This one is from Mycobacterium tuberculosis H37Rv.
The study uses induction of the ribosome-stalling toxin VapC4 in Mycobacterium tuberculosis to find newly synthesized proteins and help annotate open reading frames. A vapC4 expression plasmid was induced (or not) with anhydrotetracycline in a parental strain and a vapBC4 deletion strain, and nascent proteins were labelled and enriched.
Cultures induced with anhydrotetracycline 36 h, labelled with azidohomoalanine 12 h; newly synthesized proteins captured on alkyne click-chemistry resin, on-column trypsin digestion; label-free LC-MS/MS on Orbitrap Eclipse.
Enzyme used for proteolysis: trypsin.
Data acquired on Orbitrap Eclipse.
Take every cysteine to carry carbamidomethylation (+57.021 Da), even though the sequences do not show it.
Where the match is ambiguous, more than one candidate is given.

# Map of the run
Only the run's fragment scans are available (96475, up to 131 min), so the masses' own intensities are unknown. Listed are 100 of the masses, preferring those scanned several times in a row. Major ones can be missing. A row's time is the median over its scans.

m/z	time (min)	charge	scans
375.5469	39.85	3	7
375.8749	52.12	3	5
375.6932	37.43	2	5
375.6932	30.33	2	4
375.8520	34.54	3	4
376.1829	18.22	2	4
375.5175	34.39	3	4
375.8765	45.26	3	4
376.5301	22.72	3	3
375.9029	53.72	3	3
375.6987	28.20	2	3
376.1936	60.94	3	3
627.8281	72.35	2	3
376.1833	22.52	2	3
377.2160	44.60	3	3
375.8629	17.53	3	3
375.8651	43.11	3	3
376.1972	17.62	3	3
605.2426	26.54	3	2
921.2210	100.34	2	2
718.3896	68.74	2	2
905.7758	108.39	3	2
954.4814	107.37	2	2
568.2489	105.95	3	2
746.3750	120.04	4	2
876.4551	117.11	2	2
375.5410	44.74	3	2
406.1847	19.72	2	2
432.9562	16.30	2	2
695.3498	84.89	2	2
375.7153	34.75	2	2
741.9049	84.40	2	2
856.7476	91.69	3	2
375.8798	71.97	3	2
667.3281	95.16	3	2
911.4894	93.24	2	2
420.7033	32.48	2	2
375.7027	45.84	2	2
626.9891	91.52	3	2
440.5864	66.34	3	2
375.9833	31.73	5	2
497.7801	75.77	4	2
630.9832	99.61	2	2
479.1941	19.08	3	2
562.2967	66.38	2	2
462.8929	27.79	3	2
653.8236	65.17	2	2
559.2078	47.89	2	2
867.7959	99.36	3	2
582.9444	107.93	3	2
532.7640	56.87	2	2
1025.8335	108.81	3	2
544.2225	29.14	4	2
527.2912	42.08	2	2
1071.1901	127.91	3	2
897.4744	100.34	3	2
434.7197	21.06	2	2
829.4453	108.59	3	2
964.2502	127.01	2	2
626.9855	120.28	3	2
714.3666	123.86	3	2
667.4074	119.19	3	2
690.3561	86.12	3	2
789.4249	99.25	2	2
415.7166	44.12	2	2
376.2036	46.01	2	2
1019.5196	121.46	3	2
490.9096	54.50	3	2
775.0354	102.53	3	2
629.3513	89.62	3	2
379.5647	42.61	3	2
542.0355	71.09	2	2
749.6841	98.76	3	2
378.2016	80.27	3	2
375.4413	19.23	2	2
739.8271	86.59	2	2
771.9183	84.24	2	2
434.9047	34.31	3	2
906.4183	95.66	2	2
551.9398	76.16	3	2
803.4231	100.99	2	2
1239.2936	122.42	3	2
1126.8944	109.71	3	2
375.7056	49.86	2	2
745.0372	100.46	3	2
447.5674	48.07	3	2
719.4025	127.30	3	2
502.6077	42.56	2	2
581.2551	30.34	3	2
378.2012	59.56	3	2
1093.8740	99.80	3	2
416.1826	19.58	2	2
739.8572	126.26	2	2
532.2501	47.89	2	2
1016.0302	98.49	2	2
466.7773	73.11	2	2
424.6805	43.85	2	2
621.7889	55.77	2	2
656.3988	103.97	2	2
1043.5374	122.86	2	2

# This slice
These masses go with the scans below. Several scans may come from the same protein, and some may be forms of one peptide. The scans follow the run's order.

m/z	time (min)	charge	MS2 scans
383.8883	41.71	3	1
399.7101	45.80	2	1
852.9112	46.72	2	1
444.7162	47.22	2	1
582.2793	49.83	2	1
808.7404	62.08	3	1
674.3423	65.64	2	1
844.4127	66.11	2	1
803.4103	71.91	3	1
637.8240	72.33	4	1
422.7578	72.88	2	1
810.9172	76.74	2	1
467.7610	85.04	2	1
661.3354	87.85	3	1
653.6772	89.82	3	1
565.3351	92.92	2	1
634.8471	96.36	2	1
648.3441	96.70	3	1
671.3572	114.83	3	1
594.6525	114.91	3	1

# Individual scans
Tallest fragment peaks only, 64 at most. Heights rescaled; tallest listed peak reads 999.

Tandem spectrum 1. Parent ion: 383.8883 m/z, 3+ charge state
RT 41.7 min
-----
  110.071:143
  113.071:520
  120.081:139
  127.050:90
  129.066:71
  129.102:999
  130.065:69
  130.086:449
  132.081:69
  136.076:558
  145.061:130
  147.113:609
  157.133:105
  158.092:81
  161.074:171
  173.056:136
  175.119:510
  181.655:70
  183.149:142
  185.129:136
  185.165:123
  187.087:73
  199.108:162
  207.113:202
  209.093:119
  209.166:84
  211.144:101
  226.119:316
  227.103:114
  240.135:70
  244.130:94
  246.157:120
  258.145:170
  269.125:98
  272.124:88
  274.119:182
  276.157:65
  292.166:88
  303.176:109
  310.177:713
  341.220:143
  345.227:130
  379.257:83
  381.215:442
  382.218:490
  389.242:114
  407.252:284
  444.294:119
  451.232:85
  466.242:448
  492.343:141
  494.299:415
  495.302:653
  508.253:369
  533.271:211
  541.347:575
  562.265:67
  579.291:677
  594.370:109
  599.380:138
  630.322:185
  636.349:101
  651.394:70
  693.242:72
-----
Interpreted peaks: 110.071 is Imm-H; 158.092 is y1-NH3; 175.119 is y1; 246.157 is y2; 379.257 is a3; 389.242 is b3-H2O; 407.252 is b3; 533.271 is y5; 599.380 is b5-H2O; 630.322 is y6
Top candidate: RLHLPSEAAR
Match probability: 90%
From: Phenylalanine--tRNA ligase beta subunit (pheT, P9WFU1)

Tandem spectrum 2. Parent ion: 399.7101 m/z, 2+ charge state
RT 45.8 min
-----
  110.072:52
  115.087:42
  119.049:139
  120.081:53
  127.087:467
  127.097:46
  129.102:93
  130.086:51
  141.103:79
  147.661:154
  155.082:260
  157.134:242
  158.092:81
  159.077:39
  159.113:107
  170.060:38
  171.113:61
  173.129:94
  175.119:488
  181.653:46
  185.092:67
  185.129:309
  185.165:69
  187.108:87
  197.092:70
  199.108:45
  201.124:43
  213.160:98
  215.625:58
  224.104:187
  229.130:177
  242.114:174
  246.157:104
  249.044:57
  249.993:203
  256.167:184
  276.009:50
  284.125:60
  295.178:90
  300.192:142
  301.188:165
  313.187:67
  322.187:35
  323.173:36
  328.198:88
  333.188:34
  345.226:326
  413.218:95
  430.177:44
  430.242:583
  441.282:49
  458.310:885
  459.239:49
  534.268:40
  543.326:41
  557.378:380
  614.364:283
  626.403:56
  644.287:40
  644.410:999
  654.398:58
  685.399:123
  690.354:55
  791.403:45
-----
Interpreted peaks: nothing assigned
Top candidate: no peptide assigned
Several fragments fit a peptide of similar m/z: GPSVLVAR/2 at m/z 399.75, with 155.082 is b2; 175.119 is y1; 242.114 is b3; 246.157 is y2; 345.226 is y3; 458.310 is y4; 557.378 is y5; 644.410 is y6

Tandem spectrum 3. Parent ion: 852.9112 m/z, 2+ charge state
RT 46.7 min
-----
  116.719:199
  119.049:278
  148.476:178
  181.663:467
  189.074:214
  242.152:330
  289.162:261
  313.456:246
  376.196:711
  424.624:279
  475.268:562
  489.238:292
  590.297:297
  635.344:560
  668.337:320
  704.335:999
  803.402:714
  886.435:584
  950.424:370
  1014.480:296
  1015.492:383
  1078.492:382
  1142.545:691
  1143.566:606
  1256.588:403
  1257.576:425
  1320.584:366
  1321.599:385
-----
Interpreted peaks: 289.162 is y3; 376.196 is y4; 475.268 is y5; 590.297 is y6; 704.335 is y7; 803.402 is y8; 886.435 is y9-CH4SO; 950.424 is y9; 1078.492 is y10; 1320.584 is y13; 1321.599 is y13 13C
Top candidate: AALQNGAQM(+15.99)VNDVSGGR isolated at M+1
Match probability: 98%
From: Dihydropteroate synthase (folP1, P9WND1)

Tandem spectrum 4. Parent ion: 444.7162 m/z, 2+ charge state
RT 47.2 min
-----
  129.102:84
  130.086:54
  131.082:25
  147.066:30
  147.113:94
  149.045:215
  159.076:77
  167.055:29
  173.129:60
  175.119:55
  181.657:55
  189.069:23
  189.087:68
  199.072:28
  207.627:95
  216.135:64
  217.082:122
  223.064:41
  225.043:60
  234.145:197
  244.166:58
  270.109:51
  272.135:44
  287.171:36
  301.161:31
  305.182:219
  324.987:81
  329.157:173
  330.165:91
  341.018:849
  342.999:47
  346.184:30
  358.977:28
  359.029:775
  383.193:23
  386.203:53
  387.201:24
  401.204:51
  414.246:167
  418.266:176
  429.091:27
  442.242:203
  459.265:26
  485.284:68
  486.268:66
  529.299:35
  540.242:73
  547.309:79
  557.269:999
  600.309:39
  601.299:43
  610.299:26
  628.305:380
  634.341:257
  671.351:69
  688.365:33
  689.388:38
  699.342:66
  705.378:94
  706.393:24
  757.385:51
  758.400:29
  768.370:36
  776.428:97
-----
Interpreted peaks: 175.119 is y1; 189.069 is b2; 272.135 is y2-H2O; 387.201 is y3; 486.268 is y4; 601.299 is y5; 757.385 is y7
Top candidate: MGVDVPDR
Match probability: 90%
From: Phenylalanine--tRNA ligase beta subunit (pheT, P9WFU1)
Further peaks fit a co-eluting peptide: RDGIDAASEIASK/3 at m/z 444.90, with 147.113 is y1; 234.145 is y2; 305.182 is y3; 329.157 is b3; 418.266 is y4; 442.242 is b4; 547.309 is y5; 557.269 is b5; 628.305 is b6; 634.341 is y6; 699.342 is b7; 705.378 is y7

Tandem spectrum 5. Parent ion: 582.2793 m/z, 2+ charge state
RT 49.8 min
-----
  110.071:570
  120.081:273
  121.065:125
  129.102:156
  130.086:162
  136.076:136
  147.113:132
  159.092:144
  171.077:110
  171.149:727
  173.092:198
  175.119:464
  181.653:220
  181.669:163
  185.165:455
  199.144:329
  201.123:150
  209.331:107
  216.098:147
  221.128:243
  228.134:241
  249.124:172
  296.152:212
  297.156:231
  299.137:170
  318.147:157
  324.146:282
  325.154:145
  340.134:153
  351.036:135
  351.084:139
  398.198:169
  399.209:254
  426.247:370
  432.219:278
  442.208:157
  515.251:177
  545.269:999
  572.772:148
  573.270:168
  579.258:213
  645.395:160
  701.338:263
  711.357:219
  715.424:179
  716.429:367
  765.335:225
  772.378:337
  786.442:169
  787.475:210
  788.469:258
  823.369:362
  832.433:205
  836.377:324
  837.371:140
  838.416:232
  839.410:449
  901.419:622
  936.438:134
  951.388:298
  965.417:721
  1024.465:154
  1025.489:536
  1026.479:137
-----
Interpreted peaks: 159.092 is Imm-W; 171.149 is a2; 175.119 is y1; 199.144 is b2; 432.219 is y4; 573.270 is precursor-H2O^2; 579.258 is y5; 701.338 is y6-CH4SO; 765.335 is y6; 772.378 is y7-CH4SO; 836.377 is y7; 901.419 is y8-CH4SO; 965.417 is y8
Top candidate: VVEAWM(+15.99)GAER
Match probability: 99%
From: Dihydropteroate synthase (folP1, P9WND1)

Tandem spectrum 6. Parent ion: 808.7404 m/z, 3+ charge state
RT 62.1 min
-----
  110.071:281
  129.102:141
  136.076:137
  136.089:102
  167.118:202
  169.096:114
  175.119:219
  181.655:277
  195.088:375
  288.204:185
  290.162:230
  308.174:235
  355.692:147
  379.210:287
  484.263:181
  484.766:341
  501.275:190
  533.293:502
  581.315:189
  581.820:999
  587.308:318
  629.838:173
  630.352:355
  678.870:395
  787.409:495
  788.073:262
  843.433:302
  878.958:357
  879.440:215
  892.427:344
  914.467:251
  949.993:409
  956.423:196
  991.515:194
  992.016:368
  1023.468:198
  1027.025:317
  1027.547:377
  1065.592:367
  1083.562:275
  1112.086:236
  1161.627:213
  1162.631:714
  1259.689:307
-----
Interpreted peaks: 110.071 is Imm-H; 175.119 is y1; 195.088 is b2; 290.162 is b3-H2O; 308.174 is b3; 379.210 is b4; 501.275 is y5; 587.308 is y12^2; 787.409 is precursor-CH4SO^3; 843.433 is y18^2; 878.958 is y19^2; 914.467 is y20^2; 949.993 is y21^2
Top candidate: HGLAM(+15.99)AAAGAGIVDVGGESSRPGATR
Match probability: 90%
From: Dihydropteroate synthase (folP1, P9WND1)

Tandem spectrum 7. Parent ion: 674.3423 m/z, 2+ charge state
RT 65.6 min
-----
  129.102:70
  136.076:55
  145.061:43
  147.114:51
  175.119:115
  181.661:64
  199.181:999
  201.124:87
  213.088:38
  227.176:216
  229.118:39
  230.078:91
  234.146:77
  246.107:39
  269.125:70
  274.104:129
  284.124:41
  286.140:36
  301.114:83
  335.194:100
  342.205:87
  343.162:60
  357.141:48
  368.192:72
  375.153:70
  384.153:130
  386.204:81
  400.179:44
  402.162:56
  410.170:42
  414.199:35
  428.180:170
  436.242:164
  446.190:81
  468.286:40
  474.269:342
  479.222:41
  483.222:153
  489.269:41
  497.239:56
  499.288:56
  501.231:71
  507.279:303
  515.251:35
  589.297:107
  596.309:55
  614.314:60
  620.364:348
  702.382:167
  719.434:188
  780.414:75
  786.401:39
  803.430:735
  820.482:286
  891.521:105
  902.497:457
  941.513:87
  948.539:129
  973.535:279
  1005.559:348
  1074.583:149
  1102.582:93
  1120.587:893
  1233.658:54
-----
Interpreted peaks: 145.061 is b2; 175.119 is y1; 246.107 is a3; 274.104 is b3; 286.140 is int(LDG); 357.141 is b4-H2O; 375.153 is b4; 428.180 is b5-H2O; 446.190 is b5; 474.269 is y4; 589.297 is y5; 702.382 is y6; 786.401 is y7-NH3; 803.430 is y7; 902.497 is y8; 973.535 is y9; 1074.583 is y10
Top candidate: SGETAVTLDGIER
Match probability: 99%
From: Phenylalanine--tRNA ligase beta subunit (pheT, P9WFU1)
Further peaks fit a co-eluting peptide: LLDGGATVIATTSK/2 at m/z 673.88, with 147.114 is y1; 227.176 is b2; 234.146 is y2; 335.194 is y3; 342.205 is b3; 436.242 is y4; 507.279 is y5; 620.364 is y6; 719.434 is y7; 820.482 is y8; 891.521 is y9; 948.539 is y10; 1005.559 is y11; 1120.587 is y12

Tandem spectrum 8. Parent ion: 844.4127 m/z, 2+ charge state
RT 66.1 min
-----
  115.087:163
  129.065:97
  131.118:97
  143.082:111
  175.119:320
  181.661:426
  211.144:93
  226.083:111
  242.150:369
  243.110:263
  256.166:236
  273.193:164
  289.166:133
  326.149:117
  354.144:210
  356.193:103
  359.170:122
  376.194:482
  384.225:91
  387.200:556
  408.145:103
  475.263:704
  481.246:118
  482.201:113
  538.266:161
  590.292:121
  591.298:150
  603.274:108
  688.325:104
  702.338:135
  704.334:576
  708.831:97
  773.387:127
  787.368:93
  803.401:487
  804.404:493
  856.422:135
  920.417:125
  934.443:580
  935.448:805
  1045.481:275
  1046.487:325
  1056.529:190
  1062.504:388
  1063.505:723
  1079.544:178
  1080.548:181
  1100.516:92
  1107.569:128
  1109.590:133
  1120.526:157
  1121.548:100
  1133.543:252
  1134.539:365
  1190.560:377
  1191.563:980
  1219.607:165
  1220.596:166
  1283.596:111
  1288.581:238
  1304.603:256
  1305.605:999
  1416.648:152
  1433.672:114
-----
Interpreted peaks: 115.087 is a2; 143.082 is b2; 175.119 is y1; 243.110 is int(NGA); 256.166 is b3; 289.166 is y3; 356.193 is int(LQN); 359.170 is y4-NH3; 376.194 is y4; 384.225 is b4; 475.263 is y5; 481.246 is b5-NH3; 538.266 is b6-NH3; 590.292 is y6; 704.334 is y7; 803.401 is y8; 804.404 is y8 13C; 934.443 is y9; 1045.481 is y10-NH3; 1046.487 is y10-NH3 13C; 1062.504 is y10; 1133.543 is y11; 1190.560 is y12; 1304.603 is y13
Top candidate: AALQNGAQMVNDVSGGR
Match probability: 99%
From: Dihydropteroate synthase (folP1, P9WND1)

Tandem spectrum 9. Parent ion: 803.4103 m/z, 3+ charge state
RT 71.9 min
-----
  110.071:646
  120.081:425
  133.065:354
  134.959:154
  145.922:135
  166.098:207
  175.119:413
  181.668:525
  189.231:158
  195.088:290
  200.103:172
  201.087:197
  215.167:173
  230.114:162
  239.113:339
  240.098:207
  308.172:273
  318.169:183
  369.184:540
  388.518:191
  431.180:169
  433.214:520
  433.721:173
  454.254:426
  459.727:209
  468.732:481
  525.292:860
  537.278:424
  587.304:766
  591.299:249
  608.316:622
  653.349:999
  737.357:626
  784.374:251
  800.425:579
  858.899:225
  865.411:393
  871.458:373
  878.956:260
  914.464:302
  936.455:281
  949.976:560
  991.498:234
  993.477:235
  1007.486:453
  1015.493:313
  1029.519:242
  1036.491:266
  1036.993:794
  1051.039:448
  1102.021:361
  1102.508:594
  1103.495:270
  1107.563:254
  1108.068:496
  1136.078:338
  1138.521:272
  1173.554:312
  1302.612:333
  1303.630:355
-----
Against scan 6, the neutral mass is about 15.99 Da lighter. The peaks in common include scan 6's b2, b3, y1, y12^2, y19^2, y20^2 and y21^2.
Interpreted peaks: 110.071 is Imm-H; 175.119 is y1; 195.088 is b2; 200.103 is int(AAG); 230.114 is int(GAT); 308.172 is b3; 587.304 is y12^2; 878.956 is y19^2; 914.464 is y20^2; 949.976 is y21^2; 1015.493 is y22^2; 1051.039 is y23^2; 1107.563 is y24^2; 1108.068 is y24^2 13C; 1136.078 is y25^2
Top candidate: HGLAMAAAGAGIVDVGGESSRPGATR
Match probability: 90%
From: Dihydropteroate synthase (folP1, P9WND1)

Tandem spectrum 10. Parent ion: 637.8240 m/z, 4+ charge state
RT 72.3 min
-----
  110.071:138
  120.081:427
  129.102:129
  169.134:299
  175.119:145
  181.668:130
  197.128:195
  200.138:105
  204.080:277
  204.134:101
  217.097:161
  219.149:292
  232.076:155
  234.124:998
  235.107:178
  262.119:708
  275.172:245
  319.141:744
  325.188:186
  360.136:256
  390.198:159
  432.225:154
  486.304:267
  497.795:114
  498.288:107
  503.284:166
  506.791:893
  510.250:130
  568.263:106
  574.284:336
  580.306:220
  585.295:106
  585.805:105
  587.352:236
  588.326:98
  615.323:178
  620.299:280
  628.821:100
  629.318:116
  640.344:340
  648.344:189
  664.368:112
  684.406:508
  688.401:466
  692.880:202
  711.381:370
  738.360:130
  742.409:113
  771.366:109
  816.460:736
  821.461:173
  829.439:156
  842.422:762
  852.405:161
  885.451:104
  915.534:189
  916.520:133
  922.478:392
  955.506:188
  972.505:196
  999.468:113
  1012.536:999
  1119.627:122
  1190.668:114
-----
Interpreted peaks: 110.071 is Imm-H; 120.081 is Imm-F; 175.119 is y1; 204.080 is a2; 232.076 is b2; 360.136 is b3; 587.352 is y5; 615.323 is y18^3; 648.344 is y19^3; 664.368 is y12^2; 684.406 is y6; 692.880 is y13^2; 742.409 is y14^2; 821.461 is y7; 829.439 is y16^2; 885.451 is y17-NH3^2; 922.478 is y18^2; 1119.627 is y10; 1190.668 is y11
Top candidate: CAQVFVGESSVGHAGQLHPAVIER
Match probability: 99%
From: Phenylalanine--tRNA ligase beta subunit (pheT, P9WFU1)
Further peaks fit a co-eluting peptide: NFGIMAHIDAGK/2 at m/z 637.32, with 204.134 is y2; 262.119 is b2; 275.172 is y3; 319.141 is b3; 390.198 is y4; 432.225 is b4; 503.284 is y5; 640.344 is y6; 711.381 is y7; 771.366 is b7; 842.422 is y8; 955.506 is y9

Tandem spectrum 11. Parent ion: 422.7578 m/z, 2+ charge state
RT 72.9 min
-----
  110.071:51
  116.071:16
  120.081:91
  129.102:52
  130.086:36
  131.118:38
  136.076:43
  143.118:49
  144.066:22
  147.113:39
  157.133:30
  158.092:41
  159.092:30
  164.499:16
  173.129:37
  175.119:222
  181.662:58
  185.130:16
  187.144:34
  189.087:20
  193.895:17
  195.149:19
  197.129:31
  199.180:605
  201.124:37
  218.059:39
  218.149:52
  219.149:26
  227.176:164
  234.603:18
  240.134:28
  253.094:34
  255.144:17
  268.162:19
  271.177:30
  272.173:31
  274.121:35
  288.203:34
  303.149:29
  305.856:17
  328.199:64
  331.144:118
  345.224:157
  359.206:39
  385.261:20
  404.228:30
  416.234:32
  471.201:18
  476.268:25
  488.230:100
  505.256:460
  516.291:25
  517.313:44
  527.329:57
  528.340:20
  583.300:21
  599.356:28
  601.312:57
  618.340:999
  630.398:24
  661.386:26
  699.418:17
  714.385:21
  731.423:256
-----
Interpreted peaks: 158.092 is y1-NH3; 175.119 is y1; 199.180 is a2; 218.059 is int(CG); 227.176 is b2; 271.177 is y2-NH3; 274.121 is int(LC); 288.203 is y2; 328.199 is y3-NH3; 331.144 is int(LCG); 345.224 is y3; 488.230 is y4-NH3; 505.256 is y4; 601.312 is y5-NH3; 618.340 is y5; 731.423 is y6
Top candidate: LLLCGIR
Match probability: 99%
From: Phenylalanine--tRNA ligase beta subunit (pheT, P9WFU1)

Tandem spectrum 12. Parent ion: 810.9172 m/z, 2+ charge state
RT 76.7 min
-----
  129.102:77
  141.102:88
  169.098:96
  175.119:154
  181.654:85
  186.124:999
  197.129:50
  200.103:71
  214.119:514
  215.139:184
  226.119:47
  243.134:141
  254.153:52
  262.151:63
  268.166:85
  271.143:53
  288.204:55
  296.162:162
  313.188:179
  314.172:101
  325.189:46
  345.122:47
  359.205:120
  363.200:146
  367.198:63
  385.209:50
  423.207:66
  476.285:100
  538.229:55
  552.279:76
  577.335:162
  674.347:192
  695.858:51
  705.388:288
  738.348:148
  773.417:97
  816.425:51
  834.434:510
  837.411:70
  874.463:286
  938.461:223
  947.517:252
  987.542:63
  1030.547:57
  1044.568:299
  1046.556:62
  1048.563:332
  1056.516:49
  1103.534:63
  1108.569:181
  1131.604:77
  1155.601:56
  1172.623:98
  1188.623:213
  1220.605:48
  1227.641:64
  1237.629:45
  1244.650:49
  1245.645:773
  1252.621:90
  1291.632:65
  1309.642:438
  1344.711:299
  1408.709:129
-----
Interpreted peaks: 175.119 is y1; 215.139 is a2; 243.134 is b2; 296.162 is b3-H2O; 314.172 is b3; 359.205 is y3-CH4SO; 367.198 is b4-H2O; 385.209 is b4; 423.207 is y3; 538.229 is y4; 552.279 is b6-H2O; 674.347 is y6-CH4SO; 738.348 is y6; 773.417 is y7-CH4SO; 837.411 is y7; 874.463 is y8-CH4SO; 938.461 is y8; 987.542 is y9-CH4SO; 1044.568 is y10-CH4SO; 1108.569 is y10; 1172.623 is y11-CH4SO
Top candidate: ELAAQGITVSIDTM(+15.99)R
Match probability: 99%
From: Dihydropteroate synthase (folP1, P9WND1)
Further peaks fit a co-eluting peptide: NVVGGM(+15.99)TLEQTLTSR/2 at m/z 811.42, with 214.119 is b2; 262.151 is y2; 313.188 is b3; 363.200 is y3; 476.285 is y4; 577.335 is y5; 705.388 is y6; 834.434 is y7; 947.517 is y8; 1048.563 is y9; 1252.621 is y11; 1309.642 is y12; 1408.709 is y13

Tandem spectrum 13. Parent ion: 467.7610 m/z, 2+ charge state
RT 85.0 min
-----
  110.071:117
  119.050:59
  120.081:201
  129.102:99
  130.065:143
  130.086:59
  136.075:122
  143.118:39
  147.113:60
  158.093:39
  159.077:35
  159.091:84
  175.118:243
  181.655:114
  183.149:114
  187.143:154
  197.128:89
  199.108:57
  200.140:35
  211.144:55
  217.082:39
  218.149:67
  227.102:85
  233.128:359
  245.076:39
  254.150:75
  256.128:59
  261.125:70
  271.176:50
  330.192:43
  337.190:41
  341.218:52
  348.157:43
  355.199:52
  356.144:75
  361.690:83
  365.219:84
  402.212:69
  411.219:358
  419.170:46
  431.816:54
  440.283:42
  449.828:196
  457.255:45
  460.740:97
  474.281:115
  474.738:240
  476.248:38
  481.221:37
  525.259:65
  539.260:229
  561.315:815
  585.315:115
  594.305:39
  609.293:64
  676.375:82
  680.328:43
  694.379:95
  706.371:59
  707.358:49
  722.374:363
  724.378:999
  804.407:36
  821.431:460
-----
Interpreted peaks: 136.075 is Imm-Y; 158.093 is y1-NH3; 159.091 is Imm-W; 175.118 is y1; 183.149 is a2; 211.144 is b2; 233.128 is int(PY-CO); 261.125 is int(PY); 271.176 is y2-NH3; 348.157 is int(PYS); 402.212 is y6-H2O^2; 411.219 is y6^2; 457.255 is y3-NH3; 474.281 is y3; 561.315 is y4; 706.371 is y5-H2O; 707.358 is y5-NH3; 724.378 is y5; 804.407 is y6-NH3; 821.431 is y6
Top candidate: LPYSWLR
Match probability: 99%
From: Phenylalanine--tRNA ligase beta subunit (pheT, P9WFU1)
Further peaks fit a co-eluting peptide: RWLEHPEELADEFAK/4 at m/z 468.23, with 147.113 is y1; 218.149 is y2; 365.219 is y3; 585.315 is b4; 680.328 is y6; 722.374 is b5

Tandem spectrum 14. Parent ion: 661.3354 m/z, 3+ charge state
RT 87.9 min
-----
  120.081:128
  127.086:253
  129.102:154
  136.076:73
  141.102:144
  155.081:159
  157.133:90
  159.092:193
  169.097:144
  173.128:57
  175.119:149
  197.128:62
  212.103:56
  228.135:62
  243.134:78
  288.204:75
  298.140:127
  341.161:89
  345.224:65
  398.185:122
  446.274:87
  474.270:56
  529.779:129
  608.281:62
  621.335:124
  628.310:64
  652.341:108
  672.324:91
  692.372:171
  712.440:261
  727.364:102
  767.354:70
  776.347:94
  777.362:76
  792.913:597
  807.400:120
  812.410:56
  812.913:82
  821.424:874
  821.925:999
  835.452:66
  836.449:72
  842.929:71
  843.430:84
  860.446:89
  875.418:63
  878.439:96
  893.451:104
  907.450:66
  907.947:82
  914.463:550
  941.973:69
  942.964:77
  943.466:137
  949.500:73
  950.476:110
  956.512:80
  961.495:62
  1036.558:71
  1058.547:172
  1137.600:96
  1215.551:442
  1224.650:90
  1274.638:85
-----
Interpreted peaks: 120.081 is Imm-F; 127.086 is a2; 155.081 is b2; 159.092 is Imm-W; 175.119 is y1; 197.128 is int(PV); 212.103 is int(GPG); 341.161 is b3; 345.224 is y3; 398.185 is b4; 474.270 is y4; 621.335 is y5; 672.324 is b14-H2O^2; 692.372 is y6; 792.913 is y15^2; 807.400 is y7; 812.410 is y16-H2O^2; 812.913 is y16-NH3^2; 821.424 is y16^2; 821.925 is y16^2 13C; 878.439 is y8; 914.463 is y17^2; 1274.638 is y12
Top candidate: GPWGPGRPVEAADAFEAVR
Match probability: 99%
From: Phenylalanine--tRNA ligase beta subunit (pheT, P9WFU1)
Further peaks fit a co-eluting peptide: VVPGSVTGVEPTDDALSLAR/3 at m/z 661.69, with 446.274 is y4; 860.446 is y8; 961.495 is y9; 1058.547 is y10

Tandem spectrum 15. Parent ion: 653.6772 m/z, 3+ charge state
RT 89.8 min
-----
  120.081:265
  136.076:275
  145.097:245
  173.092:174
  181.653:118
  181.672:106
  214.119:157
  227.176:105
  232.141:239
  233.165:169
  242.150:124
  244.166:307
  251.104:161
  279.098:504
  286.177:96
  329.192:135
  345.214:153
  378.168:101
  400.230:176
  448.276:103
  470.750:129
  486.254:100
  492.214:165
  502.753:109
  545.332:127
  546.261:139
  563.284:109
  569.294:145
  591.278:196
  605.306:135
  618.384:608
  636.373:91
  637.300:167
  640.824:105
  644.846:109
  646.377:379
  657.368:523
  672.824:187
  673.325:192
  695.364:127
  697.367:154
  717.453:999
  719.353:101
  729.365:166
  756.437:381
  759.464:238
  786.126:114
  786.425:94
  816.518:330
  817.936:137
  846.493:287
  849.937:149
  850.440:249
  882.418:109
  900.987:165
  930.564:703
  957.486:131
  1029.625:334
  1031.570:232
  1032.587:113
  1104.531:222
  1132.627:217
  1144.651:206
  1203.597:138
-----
Interpreted peaks: 120.081 is Imm-F; 232.141 is y2; 233.165 is a2; 502.753 is y9^2; 605.306 is y12-CH4SO^2; 637.300 is y12^2; 640.824 is y13-CH4SO^2; 672.824 is y13^2; 673.325 is y13^2 13C; 697.367 is y14-CH4SO^2; 729.365 is y14^2; 817.936 is y17-CH4SO^2; 849.937 is y17^2; 850.440 is y17^2 13C
Top candidate: FLGALLAGPDGVM(+15.99)RPTDGR
Match probability: 90%
From: Dihydropteroate synthase (folP1, P9WND1)
Further peaks fit a co-eluting peptide: TAIAETLQTGQSLTSITPK/3 at m/z 654.03, with 173.092 is b2; 244.166 is y2; 286.177 is b3; 345.214 is y3; 486.254 is b5; 545.332 is y5; 646.377 is y6; 759.464 is y7; 846.493 is y8; 1031.570 is y10; 1132.627 is y11

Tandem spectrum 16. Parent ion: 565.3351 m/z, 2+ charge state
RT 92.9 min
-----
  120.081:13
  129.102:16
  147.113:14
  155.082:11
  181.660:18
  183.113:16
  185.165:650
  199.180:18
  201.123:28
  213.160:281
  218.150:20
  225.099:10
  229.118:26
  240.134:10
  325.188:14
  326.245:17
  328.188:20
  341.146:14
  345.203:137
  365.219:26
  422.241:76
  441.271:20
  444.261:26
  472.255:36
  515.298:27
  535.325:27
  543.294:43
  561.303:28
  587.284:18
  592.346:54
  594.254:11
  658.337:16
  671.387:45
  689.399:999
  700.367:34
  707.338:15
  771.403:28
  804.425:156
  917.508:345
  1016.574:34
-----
Interpreted peaks: 120.081 is Imm-F; 129.102 is y1-H2O; 147.113 is y1; 155.082 is int(PG); 185.165 is a2; 201.123 is y2-NH3; 213.160 is b2; 218.150 is y2; 229.118 is int(LD); 325.188 is int(PGLG); 326.245 is b3; 328.188 is int(VLD); 345.203 is y7^2; 365.219 is y3; 422.241 is y4; 441.271 is b4; 472.255 is int(PGLGF); 535.325 is y5; 543.294 is int(PGLGFA); 592.346 is y6; 689.399 is y7; 804.425 is y8; 917.508 is y9; 1016.574 is y10
Top candidate: LVLDPGLGFAK
Match probability: 99%
From: Dihydropteroate synthase (folP1, P9WND1)

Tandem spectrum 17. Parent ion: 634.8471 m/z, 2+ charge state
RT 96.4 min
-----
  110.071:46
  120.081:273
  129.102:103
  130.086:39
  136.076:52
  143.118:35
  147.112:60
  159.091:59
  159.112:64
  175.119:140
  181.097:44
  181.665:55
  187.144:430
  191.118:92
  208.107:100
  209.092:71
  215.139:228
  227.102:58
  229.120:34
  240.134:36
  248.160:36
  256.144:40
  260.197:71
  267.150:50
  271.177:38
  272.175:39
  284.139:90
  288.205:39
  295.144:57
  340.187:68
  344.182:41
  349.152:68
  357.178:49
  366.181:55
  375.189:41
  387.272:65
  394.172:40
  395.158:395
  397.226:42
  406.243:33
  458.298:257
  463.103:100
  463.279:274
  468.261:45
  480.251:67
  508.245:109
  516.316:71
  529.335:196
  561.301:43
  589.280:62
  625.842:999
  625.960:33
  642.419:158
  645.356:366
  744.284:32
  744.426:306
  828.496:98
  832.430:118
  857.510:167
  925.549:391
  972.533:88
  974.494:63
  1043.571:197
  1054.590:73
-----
Interpreted peaks: 175.119 is y1; 208.107 is b2-H2O; 209.092 is b2-NH3; 229.120 is int(DL); 271.177 is y2-NH3; 288.205 is y2; 387.272 is y3; 394.172 is b4-H2O; 395.158 is b4-NH3; 508.245 is b5-NH3; 516.316 is y4; 625.842 is precursor-H2O^2; 645.356 is y5; 744.426 is y6; 857.510 is y7; 972.533 is y8; 1043.571 is y9
Top candidate: QPADLVEEVLR
Match probability: 99%
From: Phenylalanine--tRNA ligase beta subunit (pheT, P9WFU1)
Further peaks fit a co-eluting peptide: TLEPWIAPLTK/2 at m/z 634.87, with 147.112 is y1; 215.139 is b2; 248.160 is y2; 344.182 is b3; 458.298 is y4; 529.335 is y5; 642.419 is y6; 828.496 is y7; 925.549 is y8; 1054.590 is y9

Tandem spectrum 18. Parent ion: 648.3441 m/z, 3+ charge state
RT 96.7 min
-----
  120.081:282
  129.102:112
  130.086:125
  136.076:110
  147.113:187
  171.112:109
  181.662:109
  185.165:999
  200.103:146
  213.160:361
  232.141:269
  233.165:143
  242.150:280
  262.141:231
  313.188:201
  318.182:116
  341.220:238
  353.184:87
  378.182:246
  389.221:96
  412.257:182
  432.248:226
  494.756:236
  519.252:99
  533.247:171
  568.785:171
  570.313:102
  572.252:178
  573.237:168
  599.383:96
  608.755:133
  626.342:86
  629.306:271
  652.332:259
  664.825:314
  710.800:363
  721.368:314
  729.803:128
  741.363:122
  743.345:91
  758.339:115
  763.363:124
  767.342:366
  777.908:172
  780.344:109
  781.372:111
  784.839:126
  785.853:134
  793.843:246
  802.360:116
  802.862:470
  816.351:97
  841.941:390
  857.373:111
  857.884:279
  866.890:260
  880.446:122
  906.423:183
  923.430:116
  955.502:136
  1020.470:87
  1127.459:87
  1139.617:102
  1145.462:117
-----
Against scan 15, the neutral mass is about 16.00 Da lighter. The peaks in common include scan 15's y2. Moved by the same mass, divided by the ion's charge: scan 15's y9^2 to 494.756, y12^2 to 629.306, y13^2 to 664.825, y14^2 to 721.368, y17^2 to 841.941.
Interpreted peaks: 120.081 is Imm-F; 232.141 is y2; 233.165 is a2; 242.150 is int(LGA); 318.182 is b3; 389.221 is b4; 494.756 is y9^2; 629.306 is y12^2; 664.825 is y13^2; 721.368 is y14^2; 777.908 is y15^2; 841.941 is y17^2
Top candidate: FLGALLAGPDGVMRPTDGR
Match probability: 90%
From: Dihydropteroate synthase (folP1, P9WND1)
Further peaks fit a co-eluting peptide: TPTACAMAALTLDHLSGGR/3 at m/z 648.32, with 626.342 is y6; 741.363 is y7; 955.502 is y9; 1139.617 is y11

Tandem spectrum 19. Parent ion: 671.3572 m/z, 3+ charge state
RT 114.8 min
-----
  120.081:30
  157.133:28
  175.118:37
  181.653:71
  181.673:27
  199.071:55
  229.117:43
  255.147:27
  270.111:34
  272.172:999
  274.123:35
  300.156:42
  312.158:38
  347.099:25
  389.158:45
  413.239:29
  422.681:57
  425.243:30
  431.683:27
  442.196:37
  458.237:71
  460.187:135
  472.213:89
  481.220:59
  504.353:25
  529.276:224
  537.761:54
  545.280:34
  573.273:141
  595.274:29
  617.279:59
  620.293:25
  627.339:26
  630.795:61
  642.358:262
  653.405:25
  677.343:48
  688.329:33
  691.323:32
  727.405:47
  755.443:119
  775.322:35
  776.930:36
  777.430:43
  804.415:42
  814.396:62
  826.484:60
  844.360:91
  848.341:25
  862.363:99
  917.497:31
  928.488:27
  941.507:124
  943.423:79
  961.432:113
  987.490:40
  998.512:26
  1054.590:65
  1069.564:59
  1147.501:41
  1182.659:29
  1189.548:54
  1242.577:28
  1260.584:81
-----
Interpreted peaks: 175.118 is y1; 199.071 is b2-H2O; 270.111 is b3-H2O; 442.196 is b5-H2O; 627.339 is y12^2; 677.343 is y6; 727.405 is y14^2; 776.930 is y15^2; 777.430 is y15^2 13C; 814.396 is y7; 998.512 is y9; 1069.564 is y10; 1182.659 is y11
Top candidate: DTATAVISALAALHGAW(+31.99)GVR
Match probability: 35%
Other candidates: something unlisted, probability 65%
From: Dihydropteroate synthase (folP1, P9WND1), if the peptide is right

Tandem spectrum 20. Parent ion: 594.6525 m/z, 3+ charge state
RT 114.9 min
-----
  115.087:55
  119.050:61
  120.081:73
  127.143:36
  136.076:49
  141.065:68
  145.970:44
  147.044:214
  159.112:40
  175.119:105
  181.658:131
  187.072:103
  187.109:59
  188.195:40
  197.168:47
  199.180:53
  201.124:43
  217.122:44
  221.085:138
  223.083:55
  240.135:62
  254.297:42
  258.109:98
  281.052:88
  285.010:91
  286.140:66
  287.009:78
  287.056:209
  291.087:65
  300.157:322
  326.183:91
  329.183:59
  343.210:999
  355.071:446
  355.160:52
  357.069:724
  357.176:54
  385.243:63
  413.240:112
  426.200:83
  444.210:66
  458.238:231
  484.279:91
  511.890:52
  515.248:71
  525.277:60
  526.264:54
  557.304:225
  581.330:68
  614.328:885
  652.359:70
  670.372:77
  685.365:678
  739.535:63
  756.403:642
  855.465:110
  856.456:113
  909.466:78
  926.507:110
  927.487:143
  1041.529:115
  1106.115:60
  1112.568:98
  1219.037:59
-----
Interpreted peaks: 159.112 is int(SV-CO); 175.119 is y1; 187.072 is b2; 187.109 is int(SV); 258.109 is int(ADA); 286.140 is int(VAD); 300.157 is b3; 326.183 is y3-NH3; 329.183 is int(ASVA); 343.210 is y3; 357.176 is int(VADA); 385.243 is a4; 413.240 is b4; 458.238 is y4; 484.279 is b5; 557.304 is y5; 614.328 is y6; 670.372 is b7; 685.365 is y7; 756.403 is y8; 855.465 is y9; 909.466 is b10-H2O; 926.507 is y10; 927.487 is b10; 1041.529 is y11; 1112.568 is y12
Top candidate: ADLLASVADAVAAGVDPAR
Match probability: 99%
From: Dihydropteroate synthase (folP1, P9WND1)

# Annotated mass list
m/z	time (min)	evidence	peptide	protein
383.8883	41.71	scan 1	RLHLPSEAAR	pheT
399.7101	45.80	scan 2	unknown	-
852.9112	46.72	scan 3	AALQNGAQM(+15.99)VNDVSGGR isolated at M+1	folP1
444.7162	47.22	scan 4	MGVDVPDR	pheT
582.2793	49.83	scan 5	VVEAWM(+15.99)GAER	folP1
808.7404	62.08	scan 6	HGLAM(+15.99)AAAGAGIVDVGGESSRPGATR	folP1
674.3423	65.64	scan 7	SGETAVTLDGIER	pheT
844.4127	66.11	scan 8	AALQNGAQMVNDVSGGR	folP1
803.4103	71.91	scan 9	HGLAMAAAGAGIVDVGGESSRPGATR	folP1
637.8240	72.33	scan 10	CAQVFVGESSVGHAGQLHPAVIER	pheT
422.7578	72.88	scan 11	LLLCGIR	pheT
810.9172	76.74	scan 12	ELAAQGITVSIDTM(+15.99)R	folP1
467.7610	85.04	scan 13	LPYSWLR	pheT
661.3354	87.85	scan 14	GPWGPGRPVEAADAFEAVR	pheT
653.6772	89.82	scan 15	FLGALLAGPDGVM(+15.99)RPTDGR	folP1
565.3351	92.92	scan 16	LVLDPGLGFAK	folP1
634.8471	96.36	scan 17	QPADLVEEVLR	pheT
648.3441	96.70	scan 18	FLGALLAGPDGVMRPTDGR	folP1
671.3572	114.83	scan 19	DTATAVISALAALHGAW(+31.99)GVR (only a guess)	folP1, if the peptide is right
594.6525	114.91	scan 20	ADLLASVADAVAAGVDPAR	folP1

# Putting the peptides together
- Scans 1, 4, 7, 10, 11, 13, 14 and 17: 8 peptides of Phenylalanine--tRNA ligase beta subunit (pheT, P9WFU1). These scans cover residues 3-9, 248-254, 293-305, 359-368, 421-428, 470-480, 642-660 and 685-708 of its 831 residues.
- Scans 3, 5, 6, 8, 9, 12, 15, 16, 18 and 20: 7 peptides of Dihydropteroate synthase (folP1, P9WND1). These scans cover residues 34-59, 75-89, 95-111, 155-184, 215-233 and 266-275 of its 280 residues. Scan 19 may belong here too.